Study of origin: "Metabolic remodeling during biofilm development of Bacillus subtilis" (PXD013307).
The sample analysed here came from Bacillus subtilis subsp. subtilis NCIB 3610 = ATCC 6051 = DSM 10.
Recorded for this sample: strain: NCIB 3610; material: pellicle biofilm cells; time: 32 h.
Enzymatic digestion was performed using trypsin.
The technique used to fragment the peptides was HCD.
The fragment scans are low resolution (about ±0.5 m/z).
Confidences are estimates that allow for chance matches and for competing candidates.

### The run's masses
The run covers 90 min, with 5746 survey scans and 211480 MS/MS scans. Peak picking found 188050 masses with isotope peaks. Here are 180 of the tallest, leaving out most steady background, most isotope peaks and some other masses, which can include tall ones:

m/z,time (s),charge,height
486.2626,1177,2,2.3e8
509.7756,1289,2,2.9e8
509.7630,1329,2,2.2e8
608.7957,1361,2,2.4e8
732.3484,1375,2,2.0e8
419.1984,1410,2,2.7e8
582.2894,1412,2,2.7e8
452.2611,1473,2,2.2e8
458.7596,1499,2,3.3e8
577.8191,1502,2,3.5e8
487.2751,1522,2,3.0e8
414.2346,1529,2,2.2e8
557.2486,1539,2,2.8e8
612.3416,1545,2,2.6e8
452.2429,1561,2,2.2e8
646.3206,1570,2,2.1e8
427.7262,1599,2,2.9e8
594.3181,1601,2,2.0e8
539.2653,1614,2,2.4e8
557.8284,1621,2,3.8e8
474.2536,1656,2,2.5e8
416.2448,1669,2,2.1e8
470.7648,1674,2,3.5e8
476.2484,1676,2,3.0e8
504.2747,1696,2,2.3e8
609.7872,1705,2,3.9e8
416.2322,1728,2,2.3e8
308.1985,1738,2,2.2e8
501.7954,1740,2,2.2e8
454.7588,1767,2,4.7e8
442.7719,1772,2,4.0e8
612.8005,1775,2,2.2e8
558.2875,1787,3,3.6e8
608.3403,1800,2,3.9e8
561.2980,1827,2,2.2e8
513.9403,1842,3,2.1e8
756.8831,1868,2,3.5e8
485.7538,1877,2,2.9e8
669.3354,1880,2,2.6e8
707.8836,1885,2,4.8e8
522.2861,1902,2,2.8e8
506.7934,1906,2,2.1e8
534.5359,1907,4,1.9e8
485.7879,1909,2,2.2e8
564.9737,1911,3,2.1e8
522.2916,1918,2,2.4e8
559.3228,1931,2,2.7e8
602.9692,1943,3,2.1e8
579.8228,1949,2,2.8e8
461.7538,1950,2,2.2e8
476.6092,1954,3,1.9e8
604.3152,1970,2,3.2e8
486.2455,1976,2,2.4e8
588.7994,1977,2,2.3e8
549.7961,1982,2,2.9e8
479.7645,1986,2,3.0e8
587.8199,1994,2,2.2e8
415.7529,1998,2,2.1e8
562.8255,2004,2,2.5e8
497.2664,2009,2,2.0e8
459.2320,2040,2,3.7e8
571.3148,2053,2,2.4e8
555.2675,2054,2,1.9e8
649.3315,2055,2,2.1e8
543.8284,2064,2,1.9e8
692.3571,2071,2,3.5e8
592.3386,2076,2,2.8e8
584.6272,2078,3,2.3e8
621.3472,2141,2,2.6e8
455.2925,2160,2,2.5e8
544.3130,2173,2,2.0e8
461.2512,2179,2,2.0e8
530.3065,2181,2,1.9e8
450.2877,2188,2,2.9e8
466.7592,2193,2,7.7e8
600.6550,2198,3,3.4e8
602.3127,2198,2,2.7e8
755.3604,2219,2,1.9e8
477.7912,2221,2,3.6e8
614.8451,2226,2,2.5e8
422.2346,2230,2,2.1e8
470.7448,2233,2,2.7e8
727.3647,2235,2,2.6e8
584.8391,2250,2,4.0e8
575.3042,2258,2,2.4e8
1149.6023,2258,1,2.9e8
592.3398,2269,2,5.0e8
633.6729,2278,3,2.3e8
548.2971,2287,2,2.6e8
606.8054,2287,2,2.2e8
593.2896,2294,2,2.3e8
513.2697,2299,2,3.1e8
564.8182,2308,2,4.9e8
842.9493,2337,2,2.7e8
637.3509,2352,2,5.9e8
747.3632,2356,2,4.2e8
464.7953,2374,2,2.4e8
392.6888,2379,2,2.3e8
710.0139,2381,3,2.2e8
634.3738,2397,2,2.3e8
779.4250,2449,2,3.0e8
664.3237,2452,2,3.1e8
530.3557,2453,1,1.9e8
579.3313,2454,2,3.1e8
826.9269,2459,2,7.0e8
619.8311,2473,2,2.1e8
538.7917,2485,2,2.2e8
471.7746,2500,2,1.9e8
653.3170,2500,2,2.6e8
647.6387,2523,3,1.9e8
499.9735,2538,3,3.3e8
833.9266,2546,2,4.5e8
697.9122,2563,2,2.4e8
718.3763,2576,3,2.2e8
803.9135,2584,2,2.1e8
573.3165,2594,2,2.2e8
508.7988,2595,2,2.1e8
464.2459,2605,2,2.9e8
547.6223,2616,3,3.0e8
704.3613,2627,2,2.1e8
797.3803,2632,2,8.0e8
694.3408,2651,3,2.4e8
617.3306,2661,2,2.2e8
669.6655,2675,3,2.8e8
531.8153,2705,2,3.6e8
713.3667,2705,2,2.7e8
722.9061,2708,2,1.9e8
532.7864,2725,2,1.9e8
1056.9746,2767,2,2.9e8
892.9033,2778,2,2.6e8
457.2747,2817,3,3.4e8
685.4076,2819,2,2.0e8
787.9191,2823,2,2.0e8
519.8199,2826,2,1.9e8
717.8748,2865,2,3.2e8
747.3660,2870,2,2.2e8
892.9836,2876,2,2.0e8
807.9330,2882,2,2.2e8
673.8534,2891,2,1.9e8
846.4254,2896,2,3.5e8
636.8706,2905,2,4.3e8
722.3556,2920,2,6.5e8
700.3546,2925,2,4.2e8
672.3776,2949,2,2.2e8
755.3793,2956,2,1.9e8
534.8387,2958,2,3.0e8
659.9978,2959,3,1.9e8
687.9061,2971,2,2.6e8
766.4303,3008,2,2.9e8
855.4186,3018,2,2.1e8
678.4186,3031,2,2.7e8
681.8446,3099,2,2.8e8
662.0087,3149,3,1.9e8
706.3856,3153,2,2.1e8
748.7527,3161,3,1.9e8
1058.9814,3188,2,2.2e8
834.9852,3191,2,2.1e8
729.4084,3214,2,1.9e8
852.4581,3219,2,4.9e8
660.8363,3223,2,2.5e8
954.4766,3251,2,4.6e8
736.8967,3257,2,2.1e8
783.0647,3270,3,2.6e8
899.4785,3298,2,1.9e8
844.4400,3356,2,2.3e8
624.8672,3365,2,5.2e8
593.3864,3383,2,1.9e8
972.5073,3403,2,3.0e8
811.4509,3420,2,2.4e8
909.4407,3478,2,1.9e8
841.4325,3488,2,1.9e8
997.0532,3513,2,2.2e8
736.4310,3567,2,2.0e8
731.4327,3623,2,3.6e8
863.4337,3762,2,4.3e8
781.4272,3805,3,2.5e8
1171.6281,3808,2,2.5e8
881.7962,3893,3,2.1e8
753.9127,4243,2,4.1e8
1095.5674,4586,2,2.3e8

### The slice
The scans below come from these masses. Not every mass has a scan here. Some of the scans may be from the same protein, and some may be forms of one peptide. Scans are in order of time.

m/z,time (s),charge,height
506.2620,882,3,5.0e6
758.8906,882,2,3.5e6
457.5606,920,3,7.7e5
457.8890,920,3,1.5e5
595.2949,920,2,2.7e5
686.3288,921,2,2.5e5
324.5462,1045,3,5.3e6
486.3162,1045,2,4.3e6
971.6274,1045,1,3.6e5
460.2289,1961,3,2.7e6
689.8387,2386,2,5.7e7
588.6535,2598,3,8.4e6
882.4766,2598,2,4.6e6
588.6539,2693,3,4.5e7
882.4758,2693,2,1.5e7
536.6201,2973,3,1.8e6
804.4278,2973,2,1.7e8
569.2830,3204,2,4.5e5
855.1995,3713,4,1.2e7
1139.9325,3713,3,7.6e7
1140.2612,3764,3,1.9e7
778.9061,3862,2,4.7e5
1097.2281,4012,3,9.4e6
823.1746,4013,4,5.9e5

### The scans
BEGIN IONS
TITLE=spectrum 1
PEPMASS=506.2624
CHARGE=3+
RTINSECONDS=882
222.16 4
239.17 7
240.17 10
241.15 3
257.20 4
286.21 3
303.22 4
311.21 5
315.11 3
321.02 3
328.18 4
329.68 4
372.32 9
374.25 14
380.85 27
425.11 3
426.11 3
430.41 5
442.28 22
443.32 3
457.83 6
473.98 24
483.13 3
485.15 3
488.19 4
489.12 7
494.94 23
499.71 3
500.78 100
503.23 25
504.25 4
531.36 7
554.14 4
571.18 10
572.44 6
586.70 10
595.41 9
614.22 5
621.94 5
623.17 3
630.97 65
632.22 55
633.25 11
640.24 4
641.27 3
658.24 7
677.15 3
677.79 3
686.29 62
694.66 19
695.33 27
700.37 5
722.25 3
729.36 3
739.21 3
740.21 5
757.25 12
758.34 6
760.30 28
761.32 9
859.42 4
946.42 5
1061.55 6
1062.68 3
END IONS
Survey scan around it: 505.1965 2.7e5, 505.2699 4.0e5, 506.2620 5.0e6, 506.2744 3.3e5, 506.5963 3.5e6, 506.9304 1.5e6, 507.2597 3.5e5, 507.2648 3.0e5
Matched peaks: {"303.22": "y2", "374.25": "y3", "503.23": "y4", "632.22": "y5", "760.30": "y6", "380.85": "y6^2", "859.42": "y7", "430.41": "y7^2", "946.42": "y8", "473.98": "y8^2", "1061.55": "y9", "531.36": "y9^2", "595.41": "y10^2", "630.97": "y11^2", "695.33": "y12^2", "257.20": "b2", "328.18": "b3", "571.18": "b5", "658.24": "b6", "329.68": "b6^2", "757.25": "b7", "485.15": "y4-18", "614.22": "y5-18", "239.17": "b2-18", "554.14": "b5-17", "640.24": "b6-18", "586.70": "y10-17^2 or y10-18^2", "686.29": "y12-18^2 or y12-17^2", "504.25": "y4+i", "633.25": "y5+i", "758.34": "b7+i", "761.32": "y6+i", "1062.68": "y9+i"}
Sequences that fit:
  KQAQDSVKEEAQR	99%
From: Small ribosomal subunit protein uS2 (rpsB, P21464)

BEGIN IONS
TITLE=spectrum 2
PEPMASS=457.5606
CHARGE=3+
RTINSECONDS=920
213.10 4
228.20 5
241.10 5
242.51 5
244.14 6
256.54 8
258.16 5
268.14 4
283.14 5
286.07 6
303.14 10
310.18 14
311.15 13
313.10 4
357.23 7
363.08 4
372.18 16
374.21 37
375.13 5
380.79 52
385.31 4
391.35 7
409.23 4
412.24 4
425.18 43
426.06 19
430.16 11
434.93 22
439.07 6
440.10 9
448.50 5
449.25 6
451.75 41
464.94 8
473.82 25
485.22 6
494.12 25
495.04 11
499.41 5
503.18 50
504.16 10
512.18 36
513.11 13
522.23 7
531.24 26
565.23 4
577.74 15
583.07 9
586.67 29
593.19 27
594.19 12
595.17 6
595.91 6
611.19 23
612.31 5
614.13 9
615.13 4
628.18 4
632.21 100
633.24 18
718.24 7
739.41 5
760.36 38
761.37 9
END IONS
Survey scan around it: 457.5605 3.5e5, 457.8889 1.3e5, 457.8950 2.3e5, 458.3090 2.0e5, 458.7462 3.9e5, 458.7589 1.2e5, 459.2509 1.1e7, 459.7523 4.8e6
Matched peaks: nothing assigned
Sequences that fit: none found

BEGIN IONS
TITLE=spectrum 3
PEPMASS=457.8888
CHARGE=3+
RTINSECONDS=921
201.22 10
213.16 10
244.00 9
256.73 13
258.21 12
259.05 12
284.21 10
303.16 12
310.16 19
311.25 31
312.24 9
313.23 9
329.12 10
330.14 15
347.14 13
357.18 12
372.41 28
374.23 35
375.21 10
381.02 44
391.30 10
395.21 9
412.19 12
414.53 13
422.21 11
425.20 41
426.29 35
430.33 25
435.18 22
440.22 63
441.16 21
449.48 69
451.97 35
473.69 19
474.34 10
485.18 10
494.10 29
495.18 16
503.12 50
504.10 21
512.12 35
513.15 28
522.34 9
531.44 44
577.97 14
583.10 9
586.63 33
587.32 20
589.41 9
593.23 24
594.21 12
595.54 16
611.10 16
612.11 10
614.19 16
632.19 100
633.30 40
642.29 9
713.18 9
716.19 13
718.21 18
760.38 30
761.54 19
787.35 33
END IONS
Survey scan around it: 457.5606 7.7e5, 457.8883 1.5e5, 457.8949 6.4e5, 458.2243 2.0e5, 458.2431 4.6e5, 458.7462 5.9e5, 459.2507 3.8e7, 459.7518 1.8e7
Relative to scan 1, this peptide measures about 145.12 Da lighter. Recurring here: that scan's y4, y5, y6, y6^2, y7^2, y8^2, y9^2 and y10^2.
Matched peaks: {"303.16": "y2", "374.23": "y3", "503.12": "y4", "632.19": "y5", "760.38": "y6", "381.02": "y6^2", "430.33": "y7^2", "473.69": "y8^2", "531.44": "y9^2", "595.54": "y10^2", "311.25": "b3", "435.18": "b8^2", "485.18": "y4-18 or a5", "451.97": "prec-18^3", "375.21": "y3+i", "504.10": "y4+i", "633.30": "y5+i", "761.54": "y6+i"}
Sequences that fit:
  (-17.03)-QAQDSVKEEAQR	99%
From: Small ribosomal subunit protein uS2 (rpsB, P21464)

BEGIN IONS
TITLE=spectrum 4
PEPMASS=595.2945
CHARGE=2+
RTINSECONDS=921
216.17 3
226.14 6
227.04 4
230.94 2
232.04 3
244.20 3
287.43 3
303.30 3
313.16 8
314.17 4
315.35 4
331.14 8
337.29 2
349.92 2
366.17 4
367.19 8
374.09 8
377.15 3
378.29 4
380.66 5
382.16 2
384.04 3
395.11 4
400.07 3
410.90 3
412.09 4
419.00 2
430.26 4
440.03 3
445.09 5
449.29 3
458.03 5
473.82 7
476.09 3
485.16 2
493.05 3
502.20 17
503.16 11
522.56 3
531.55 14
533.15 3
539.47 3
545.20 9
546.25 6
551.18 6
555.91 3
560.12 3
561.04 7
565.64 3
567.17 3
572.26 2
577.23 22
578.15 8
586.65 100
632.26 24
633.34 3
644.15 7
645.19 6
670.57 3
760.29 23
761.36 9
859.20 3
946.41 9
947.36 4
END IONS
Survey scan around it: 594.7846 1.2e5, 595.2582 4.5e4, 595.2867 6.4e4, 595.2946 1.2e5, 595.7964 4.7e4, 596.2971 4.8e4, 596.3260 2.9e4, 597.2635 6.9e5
Compared with scan 1, the neutral mass is about 327.19 Da lighter. Recurring here: scan 1's y3, y4, y5, y6, y8 and y9^2. Shifted by that mass: scan 1's b6 to 331.14 (b3 here).
Matched peaks: {"374.09": "y3", "503.16": "y4", "632.26": "y5", "760.29": "y6", "946.41": "y8", "531.55": "y9^2", "331.14": "b3", "485.16": "y4-18", "313.16": "b3-18", "412.09": "b4-18", "586.65": "prec-18^2", "633.34": "y5+i", "761.36": "y6+i", "947.36": "y8+i"}
Sequences that fit:
  QDSVKEEAQR	99%
From: Small ribosomal subunit protein uS2 (rpsB, P21464)

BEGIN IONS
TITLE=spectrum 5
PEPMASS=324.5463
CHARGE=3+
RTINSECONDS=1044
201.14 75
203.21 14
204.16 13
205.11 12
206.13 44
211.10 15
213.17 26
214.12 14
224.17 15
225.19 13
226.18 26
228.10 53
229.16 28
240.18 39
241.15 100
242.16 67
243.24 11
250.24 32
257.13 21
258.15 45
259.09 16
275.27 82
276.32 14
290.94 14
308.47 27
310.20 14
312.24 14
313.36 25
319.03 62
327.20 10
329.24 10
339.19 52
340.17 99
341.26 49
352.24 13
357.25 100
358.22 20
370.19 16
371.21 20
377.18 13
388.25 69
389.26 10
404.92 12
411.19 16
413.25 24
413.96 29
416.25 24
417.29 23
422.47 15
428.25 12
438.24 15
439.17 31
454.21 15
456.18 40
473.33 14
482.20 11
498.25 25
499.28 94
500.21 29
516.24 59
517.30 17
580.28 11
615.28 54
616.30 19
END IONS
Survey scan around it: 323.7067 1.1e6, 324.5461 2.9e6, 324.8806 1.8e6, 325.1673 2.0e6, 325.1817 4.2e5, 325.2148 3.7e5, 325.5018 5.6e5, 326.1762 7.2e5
Matched peaks: {"275.27": "y2", "388.25": "y3", "516.24": "y4", "615.28": "y5", "422.47": "y7^2", "258.15": "b2", "357.25": "b3", "456.18": "b4", "413.25": "b7^2 or y7-18^2", "358.22": "b3+i", "389.26": "y3+i", "517.30": "y4+i", "616.30": "y5+i"}
Sequences that fit:
  KEVVQLKK	99%
From: Small ribosomal subunit protein uS2 (rpsB, P21464)

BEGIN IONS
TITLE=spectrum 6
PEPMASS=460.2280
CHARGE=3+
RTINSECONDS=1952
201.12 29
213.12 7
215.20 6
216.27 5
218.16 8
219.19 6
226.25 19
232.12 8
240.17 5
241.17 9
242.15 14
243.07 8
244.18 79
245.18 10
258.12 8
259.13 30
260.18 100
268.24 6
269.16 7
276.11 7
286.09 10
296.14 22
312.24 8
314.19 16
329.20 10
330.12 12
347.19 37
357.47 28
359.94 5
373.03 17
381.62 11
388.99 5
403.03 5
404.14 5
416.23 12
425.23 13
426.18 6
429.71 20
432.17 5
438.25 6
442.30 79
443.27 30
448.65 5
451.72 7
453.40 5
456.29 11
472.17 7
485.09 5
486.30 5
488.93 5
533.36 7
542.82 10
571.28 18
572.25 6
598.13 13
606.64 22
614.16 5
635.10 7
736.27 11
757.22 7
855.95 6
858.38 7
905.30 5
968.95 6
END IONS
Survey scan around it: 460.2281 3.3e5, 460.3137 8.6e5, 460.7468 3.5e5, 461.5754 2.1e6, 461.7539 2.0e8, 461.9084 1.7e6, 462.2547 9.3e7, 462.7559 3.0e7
Matched peaks: {"244.18": "y2", "357.47": "y3", "456.29": "y4", "571.28": "y5", "286.09": "y5^2", "359.94": "y6^2", "260.18": "b2", "226.25": "y2-18", "429.71": "y8-18^2", "242.15": "b2-18", "232.12": "a2", "572.25": "y5+i"}
Sequences that fit:
  MQENGTFDVLPK	99%
From: Small ribosomal subunit protein uS2 (rpsB, P21464)

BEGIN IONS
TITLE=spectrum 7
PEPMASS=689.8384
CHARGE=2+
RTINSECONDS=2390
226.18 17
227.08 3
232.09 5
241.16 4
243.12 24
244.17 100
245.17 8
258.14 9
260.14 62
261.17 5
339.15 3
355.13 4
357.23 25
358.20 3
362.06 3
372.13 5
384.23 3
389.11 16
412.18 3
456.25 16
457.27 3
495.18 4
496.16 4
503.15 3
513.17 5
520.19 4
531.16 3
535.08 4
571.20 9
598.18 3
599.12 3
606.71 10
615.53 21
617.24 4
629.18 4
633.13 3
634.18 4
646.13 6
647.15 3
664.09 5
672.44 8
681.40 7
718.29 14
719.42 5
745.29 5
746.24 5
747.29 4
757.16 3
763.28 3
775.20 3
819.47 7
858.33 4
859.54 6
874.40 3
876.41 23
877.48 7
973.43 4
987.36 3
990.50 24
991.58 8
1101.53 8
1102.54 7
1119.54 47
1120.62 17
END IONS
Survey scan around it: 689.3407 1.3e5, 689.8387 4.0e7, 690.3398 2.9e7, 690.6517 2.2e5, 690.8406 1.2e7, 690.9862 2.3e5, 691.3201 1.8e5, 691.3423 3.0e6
Same neutral mass as scan 6, at another charge, but 7 min later. Recurring here: scan 6's b2, y2, y3, y4 and y5.
Matched peaks: {"244.17": "y2", "357.23": "y3", "456.25": "y4", "571.20": "y5", "718.29": "y6", "819.47": "y7", "876.41": "y8", "990.50": "y9", "1119.54": "y10", "260.14": "b2", "389.11": "b3", "503.15": "b4", "226.18": "y2-18", "339.15": "y3-18", "973.43": "y9-17", "1101.53": "y10-18", "615.53": "y11-18^2", "243.12": "b2-17", "372.13": "b3-17", "232.09": "a2", "358.20": "y3+i", "457.27": "y4+i", "719.42": "y6+i", "877.48": "y8+i", "991.58": "y9+i", "1120.62": "y10+i"}
Sequences that fit:
  MQENGTFDVLPK	99%
From: Small ribosomal subunit protein uS2 (rpsB, P21464)

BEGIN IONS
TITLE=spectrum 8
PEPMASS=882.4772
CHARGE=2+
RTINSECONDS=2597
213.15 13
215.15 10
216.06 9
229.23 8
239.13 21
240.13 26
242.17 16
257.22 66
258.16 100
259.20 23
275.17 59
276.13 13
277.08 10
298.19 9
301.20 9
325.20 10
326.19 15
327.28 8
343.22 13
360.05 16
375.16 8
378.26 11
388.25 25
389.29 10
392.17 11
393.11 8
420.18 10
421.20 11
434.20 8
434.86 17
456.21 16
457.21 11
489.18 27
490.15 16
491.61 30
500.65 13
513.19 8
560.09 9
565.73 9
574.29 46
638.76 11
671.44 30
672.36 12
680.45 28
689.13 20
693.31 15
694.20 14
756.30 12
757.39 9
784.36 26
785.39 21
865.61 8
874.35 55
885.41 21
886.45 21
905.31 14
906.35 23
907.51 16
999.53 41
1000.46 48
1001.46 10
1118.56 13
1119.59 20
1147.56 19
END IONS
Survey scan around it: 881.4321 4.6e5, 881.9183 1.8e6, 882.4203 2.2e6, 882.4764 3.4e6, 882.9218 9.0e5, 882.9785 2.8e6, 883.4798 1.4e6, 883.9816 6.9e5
Matched peaks: {"275.17": "y2", "388.25": "y3", "489.18": "y4", "343.22": "b2", "456.21": "b3", "513.19": "b4", "671.44": "b6", "784.36": "b7", "885.41": "b8", "999.53": "b9", "574.29": "b10^2", "257.22": "y2-18", "258.16": "y2-17", "325.20": "b2-18", "326.19": "b2-17", "434.20": "b8-18^2", "874.35": "prec-17^2", "672.36": "b6+i"}
Sequences that fit:
  RWLGGTLTNFETIQK	99%
From: Small ribosomal subunit protein uS2 (rpsB, P21464)

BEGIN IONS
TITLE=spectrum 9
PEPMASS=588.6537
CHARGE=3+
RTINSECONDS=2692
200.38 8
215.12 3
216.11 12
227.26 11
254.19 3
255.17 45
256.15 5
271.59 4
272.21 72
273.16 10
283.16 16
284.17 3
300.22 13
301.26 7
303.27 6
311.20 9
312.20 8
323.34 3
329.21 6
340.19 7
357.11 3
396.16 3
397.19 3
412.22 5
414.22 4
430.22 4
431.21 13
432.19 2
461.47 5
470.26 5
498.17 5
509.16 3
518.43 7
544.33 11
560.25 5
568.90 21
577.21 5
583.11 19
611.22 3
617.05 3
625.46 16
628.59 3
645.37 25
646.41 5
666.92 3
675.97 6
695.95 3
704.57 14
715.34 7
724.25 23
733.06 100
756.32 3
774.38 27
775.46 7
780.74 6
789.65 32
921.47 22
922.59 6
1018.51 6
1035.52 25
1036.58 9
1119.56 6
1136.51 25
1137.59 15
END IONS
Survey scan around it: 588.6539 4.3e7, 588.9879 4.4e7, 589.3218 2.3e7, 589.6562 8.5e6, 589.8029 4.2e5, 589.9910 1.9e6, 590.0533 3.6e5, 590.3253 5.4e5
Matched peaks: {"303.27": "y2", "431.21": "y3", "216.11": "y3^2", "544.33": "y4", "645.37": "y5", "774.38": "y6", "921.47": "y7", "461.47": "y7^2", "1035.52": "y8", "518.43": "y8^2", "1136.51": "y9", "568.90": "y9^2", "625.46": "y10^2", "675.97": "y11^2", "704.57": "y12^2", "733.06": "y13^2", "789.65": "y14^2", "300.22": "b2", "357.11": "b3", "756.32": "y6-18", "1018.51": "y8-17", "396.16": "b4-18", "272.21": "a2", "329.21": "a3", "432.19": "y3+i", "646.41": "y5+i", "775.46": "y6+i", "922.59": "y7+i", "1036.58": "y8+i", "1137.59": "y9+i"}
Sequences that fit:
  WLGGTLTNFETIQKR	99%
From: Small ribosomal subunit protein uS2 (rpsB, P21464)

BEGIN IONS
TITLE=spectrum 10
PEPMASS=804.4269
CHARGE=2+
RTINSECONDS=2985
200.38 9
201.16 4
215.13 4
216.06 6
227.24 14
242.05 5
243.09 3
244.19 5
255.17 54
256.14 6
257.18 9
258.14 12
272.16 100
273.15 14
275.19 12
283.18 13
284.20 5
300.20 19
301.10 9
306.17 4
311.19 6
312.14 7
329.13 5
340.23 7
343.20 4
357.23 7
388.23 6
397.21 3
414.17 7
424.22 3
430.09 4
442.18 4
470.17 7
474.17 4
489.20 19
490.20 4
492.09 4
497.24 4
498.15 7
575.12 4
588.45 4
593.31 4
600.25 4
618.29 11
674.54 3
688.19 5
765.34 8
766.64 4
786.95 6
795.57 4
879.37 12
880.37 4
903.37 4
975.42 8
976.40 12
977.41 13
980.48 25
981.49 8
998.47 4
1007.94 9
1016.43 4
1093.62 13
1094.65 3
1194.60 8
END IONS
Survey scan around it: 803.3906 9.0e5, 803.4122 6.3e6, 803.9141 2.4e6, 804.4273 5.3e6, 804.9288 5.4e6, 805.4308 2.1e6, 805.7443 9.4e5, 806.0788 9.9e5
Relative to scan 9, the neutral mass is about 156.10 Da lighter. Recurring here: that scan's b2 and b3. Shifted by that mass: scan 9's y3 to 275.19 (y2 here), y4 to 388.23 (y3 here), y5 to 489.20 (y4 here), y6 to 618.29 (y5 here), y7 to 765.34 (y6 here).
Matched peaks: {"275.19": "y2", "388.23": "y3", "489.20": "y4", "618.29": "y5", "765.34": "y6", "879.37": "y7", "980.48": "y8", "1093.62": "y9", "1194.60": "y10", "300.20": "b2", "357.23": "b3", "414.17": "b4", "257.18": "y2-18", "258.14": "y2-17", "497.24": "b5-18", "272.16": "a2", "329.13": "a3", "795.57": "prec-18^2", "490.20": "y4+i", "880.37": "y7+i", "981.49": "y8+i", "1094.65": "y9+i"}
Sequences that fit:
  WLGGTLTNFETIQK	99%
From: Small ribosomal subunit protein uS2 (rpsB, P21464)

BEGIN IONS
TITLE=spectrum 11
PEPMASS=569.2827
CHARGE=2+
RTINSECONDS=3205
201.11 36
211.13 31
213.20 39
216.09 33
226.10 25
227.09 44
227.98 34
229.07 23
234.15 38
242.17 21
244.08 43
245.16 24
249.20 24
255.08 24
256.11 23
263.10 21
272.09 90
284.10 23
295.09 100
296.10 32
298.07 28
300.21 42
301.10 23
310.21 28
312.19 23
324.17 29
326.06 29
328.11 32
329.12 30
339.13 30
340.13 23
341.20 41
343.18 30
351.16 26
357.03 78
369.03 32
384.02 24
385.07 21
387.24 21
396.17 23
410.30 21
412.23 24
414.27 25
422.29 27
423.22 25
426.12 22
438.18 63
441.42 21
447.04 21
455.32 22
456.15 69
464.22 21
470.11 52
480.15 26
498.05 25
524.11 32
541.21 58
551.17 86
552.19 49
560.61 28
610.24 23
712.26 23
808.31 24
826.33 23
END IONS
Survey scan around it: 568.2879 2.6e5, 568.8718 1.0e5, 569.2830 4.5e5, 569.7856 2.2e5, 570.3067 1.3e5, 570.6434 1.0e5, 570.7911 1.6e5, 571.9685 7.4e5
Matched peaks: nothing assigned
Sequences that fit: unidentified

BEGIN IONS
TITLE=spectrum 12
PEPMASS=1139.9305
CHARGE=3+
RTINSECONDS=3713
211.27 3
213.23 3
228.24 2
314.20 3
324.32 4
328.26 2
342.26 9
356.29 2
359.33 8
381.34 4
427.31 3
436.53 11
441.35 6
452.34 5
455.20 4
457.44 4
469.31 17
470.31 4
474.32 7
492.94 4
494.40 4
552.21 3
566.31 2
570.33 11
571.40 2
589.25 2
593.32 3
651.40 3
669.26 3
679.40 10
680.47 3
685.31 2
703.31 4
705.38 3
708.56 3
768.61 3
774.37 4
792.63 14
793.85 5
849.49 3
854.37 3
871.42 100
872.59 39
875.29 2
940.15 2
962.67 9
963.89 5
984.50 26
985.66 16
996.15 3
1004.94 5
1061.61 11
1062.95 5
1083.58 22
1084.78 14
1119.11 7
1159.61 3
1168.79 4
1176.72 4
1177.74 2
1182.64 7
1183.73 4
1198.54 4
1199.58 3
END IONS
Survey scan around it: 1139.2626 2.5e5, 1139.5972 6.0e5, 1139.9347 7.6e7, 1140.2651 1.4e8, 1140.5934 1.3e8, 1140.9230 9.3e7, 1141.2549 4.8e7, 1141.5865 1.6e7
Matched peaks: {"359.33": "y3", "474.32": "y4", "589.25": "y5", "703.31": "y6", "774.37": "y7", "871.42": "y8", "436.53": "y8^2", "984.50": "y9", "1083.58": "y10", "1182.64": "y11", "356.29": "b3", "469.31": "b4", "566.31": "b5", "679.40": "b6", "792.63": "b7", "849.49": "b8", "962.67": "b9", "1061.61": "b10", "1176.72": "b11", "940.15": "b17^2", "342.26": "y3-17", "685.31": "y6-18", "854.37": "y8-17", "452.34": "b4-17", "328.26": "a3", "441.35": "a4", "651.40": "a6", "470.31": "b4+i", "680.47": "b6+i", "872.59": "y8+i", "985.66": "y9+i", "1177.74": "b11+i", "1183.73": "y11+i"}
Sequences that fit:
  KLNIPIIGIVDTNC(+57.02)DPDEIDVVIPANDDAIR	99%
From: Small ribosomal subunit protein uS2 (rpsB, P21464)

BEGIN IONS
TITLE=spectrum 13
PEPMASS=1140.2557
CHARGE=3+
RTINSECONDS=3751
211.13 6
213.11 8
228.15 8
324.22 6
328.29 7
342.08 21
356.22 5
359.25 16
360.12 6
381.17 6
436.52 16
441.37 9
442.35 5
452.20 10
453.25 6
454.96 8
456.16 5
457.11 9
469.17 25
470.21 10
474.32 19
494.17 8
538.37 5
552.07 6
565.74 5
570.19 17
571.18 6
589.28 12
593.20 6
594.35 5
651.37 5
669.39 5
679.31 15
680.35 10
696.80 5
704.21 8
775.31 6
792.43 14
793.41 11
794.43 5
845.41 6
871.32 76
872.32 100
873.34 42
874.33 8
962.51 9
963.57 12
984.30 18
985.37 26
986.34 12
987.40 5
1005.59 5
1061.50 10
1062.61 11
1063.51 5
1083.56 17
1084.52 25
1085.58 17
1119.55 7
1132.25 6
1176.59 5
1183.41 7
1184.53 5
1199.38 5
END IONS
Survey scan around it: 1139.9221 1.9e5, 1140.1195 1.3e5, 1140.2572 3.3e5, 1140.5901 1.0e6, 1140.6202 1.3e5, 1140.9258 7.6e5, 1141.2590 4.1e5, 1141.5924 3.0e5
Relative to scan 12, the neutral mass is about 0.98 Da heavier. Shared peaks include that scan's b4, b6, b7, b9, b11, y3, y4 and y5.
Matched peaks: {"359.25": "y3", "474.32": "y4", "589.28": "y5", "704.21": "y6", "775.31": "y7", "872.32": "y8", "985.37": "y9", "1084.52": "y10", "1183.41": "y11", "356.22": "b3", "469.17": "b4", "679.31": "b6", "792.43": "b7", "962.51": "b9", "1176.59": "b11", "342.08": "y3-17", "457.11": "y4-17", "1062.61": "y19-18^2", "452.20": "b4-17", "328.29": "a3", "651.37": "a6", "1061.50": "b10 or b19^2", "470.21": "b4+i", "873.34": "y8+i", "986.34": "y9+i", "1085.58": "y10+i", "1184.53": "y11+i"}
Sequences that fit:
  KLNIPIIGIVDTNC(+57.02)DPDEIDVVIPAN(+0.98)DDAIR	98%
From: Small ribosomal subunit protein uS2 (rpsB, P21464)

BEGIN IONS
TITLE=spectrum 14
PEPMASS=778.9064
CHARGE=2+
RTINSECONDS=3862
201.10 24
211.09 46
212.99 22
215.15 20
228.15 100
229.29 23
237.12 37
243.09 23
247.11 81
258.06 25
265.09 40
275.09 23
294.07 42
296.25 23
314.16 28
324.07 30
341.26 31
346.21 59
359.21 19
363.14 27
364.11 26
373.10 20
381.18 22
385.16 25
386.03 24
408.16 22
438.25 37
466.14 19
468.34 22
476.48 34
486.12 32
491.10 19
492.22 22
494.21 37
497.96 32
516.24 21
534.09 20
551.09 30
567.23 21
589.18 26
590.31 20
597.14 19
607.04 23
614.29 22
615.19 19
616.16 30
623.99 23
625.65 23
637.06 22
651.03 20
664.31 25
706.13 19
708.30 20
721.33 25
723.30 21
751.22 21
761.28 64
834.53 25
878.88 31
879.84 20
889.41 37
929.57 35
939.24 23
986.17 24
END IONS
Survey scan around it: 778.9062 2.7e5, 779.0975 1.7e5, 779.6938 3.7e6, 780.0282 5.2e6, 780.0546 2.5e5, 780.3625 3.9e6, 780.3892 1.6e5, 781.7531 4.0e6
Matched peaks: {"294.07": "y2", "408.16": "y3", "723.30": "y6", "228.15": "b2", "341.26": "b3", "438.25": "b4", "664.31": "b6", "834.53": "b8", "211.09": "b2-17"}
Sequences that fit:
  LNIPIIGIVDTNC(+57.02)D	99%
From: Small ribosomal subunit protein uS2 (rpsB, P21464)

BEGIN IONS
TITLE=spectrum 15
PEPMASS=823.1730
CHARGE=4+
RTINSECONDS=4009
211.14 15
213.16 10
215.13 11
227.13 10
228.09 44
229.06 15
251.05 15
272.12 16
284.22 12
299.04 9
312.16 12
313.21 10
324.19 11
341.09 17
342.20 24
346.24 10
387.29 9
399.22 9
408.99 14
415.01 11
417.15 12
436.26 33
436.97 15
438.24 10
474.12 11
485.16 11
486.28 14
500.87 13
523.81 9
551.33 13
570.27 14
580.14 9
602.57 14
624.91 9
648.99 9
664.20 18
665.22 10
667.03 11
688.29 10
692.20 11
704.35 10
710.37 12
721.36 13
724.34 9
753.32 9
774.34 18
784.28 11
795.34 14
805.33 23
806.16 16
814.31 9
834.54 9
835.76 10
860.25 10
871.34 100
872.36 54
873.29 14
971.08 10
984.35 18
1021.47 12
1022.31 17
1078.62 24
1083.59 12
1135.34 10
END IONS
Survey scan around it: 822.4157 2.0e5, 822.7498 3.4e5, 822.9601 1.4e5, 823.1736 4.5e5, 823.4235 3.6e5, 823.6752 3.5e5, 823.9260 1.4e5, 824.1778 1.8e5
Relative to scan 12, this peptide measures about 128.11 Da lighter. The peaks in common include that scan's y4, y7, y8, y8^2, y9 and y10. Moved by the same mass: scan 12's b3 to 228.09 (b2 here), b4 to 341.09 (b3 here), b5 to 438.24 (b4 here), b6 to 551.33 (b5 here), b8 to 721.36 (b7 here).
Matched peaks: {"474.12": "y4", "774.34": "y7", "871.34": "y8", "436.26": "y8^2", "984.35": "y9", "1083.59": "y10", "228.09": "b2", "341.09": "b3", "438.24": "b4", "551.33": "b5", "721.36": "b7", "834.54": "b8", "704.35": "b7-17", "872.36": "y8+i"}
Sequences that fit:
  LNIPIIGIVDTNC(+57.02)DPDEIDVVIPANDDAIR	90%
From: Small ribosomal subunit protein uS2 (rpsB, P21464)

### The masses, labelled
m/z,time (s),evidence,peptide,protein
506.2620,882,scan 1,KQAQDSVKEEAQR,rpsB
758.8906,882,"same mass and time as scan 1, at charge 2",KQAQDSVKEEAQR,rpsB
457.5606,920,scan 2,not assigned,-
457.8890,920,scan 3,(-17.03)-QAQDSVKEEAQR,rpsB
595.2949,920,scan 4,QDSVKEEAQR,rpsB
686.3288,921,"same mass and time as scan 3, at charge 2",(-17.03)-QAQDSVKEEAQR,rpsB
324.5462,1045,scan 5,KEVVQLKK,rpsB
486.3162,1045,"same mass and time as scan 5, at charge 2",KEVVQLKK,rpsB
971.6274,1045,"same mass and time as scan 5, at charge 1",KEVVQLKK,rpsB
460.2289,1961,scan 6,MQENGTFDVLPK,rpsB
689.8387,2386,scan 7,MQENGTFDVLPK,rpsB
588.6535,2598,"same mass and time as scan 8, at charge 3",RWLGGTLTNFETIQK,rpsB
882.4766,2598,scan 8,RWLGGTLTNFETIQK,rpsB
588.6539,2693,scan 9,WLGGTLTNFETIQKR,rpsB
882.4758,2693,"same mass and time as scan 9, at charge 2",WLGGTLTNFETIQKR,rpsB
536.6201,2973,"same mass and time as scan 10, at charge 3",WLGGTLTNFETIQK,rpsB
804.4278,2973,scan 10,WLGGTLTNFETIQK,rpsB
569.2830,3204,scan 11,not assigned,-
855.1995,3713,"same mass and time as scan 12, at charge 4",KLNIPIIGIVDTNC(+57.02)DPDEIDVVIPANDDAIR,rpsB
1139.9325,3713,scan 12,KLNIPIIGIVDTNC(+57.02)DPDEIDVVIPANDDAIR,rpsB
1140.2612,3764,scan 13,KLNIPIIGIVDTNC(+57.02)DPDEIDVVIPAN(+0.98)DDAIR,rpsB
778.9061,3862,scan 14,LNIPIIGIVDTNC(+57.02)D,rpsB
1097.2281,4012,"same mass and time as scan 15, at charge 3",LNIPIIGIVDTNC(+57.02)DPDEIDVVIPANDDAIR,rpsB
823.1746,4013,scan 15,LNIPIIGIVDTNC(+57.02)DPDEIDVVIPANDDAIR,rpsB

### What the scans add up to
- Scans 1, 3, 4, 5, 6, 7, 8, 9, 10, 12, 13, 14 and 15: 11 peptides of Small ribosomal subunit protein uS2 (rpsB, P21464). These scans cover residues 74-86, 95-110, 120-139 and 178-208 of its 246 residues.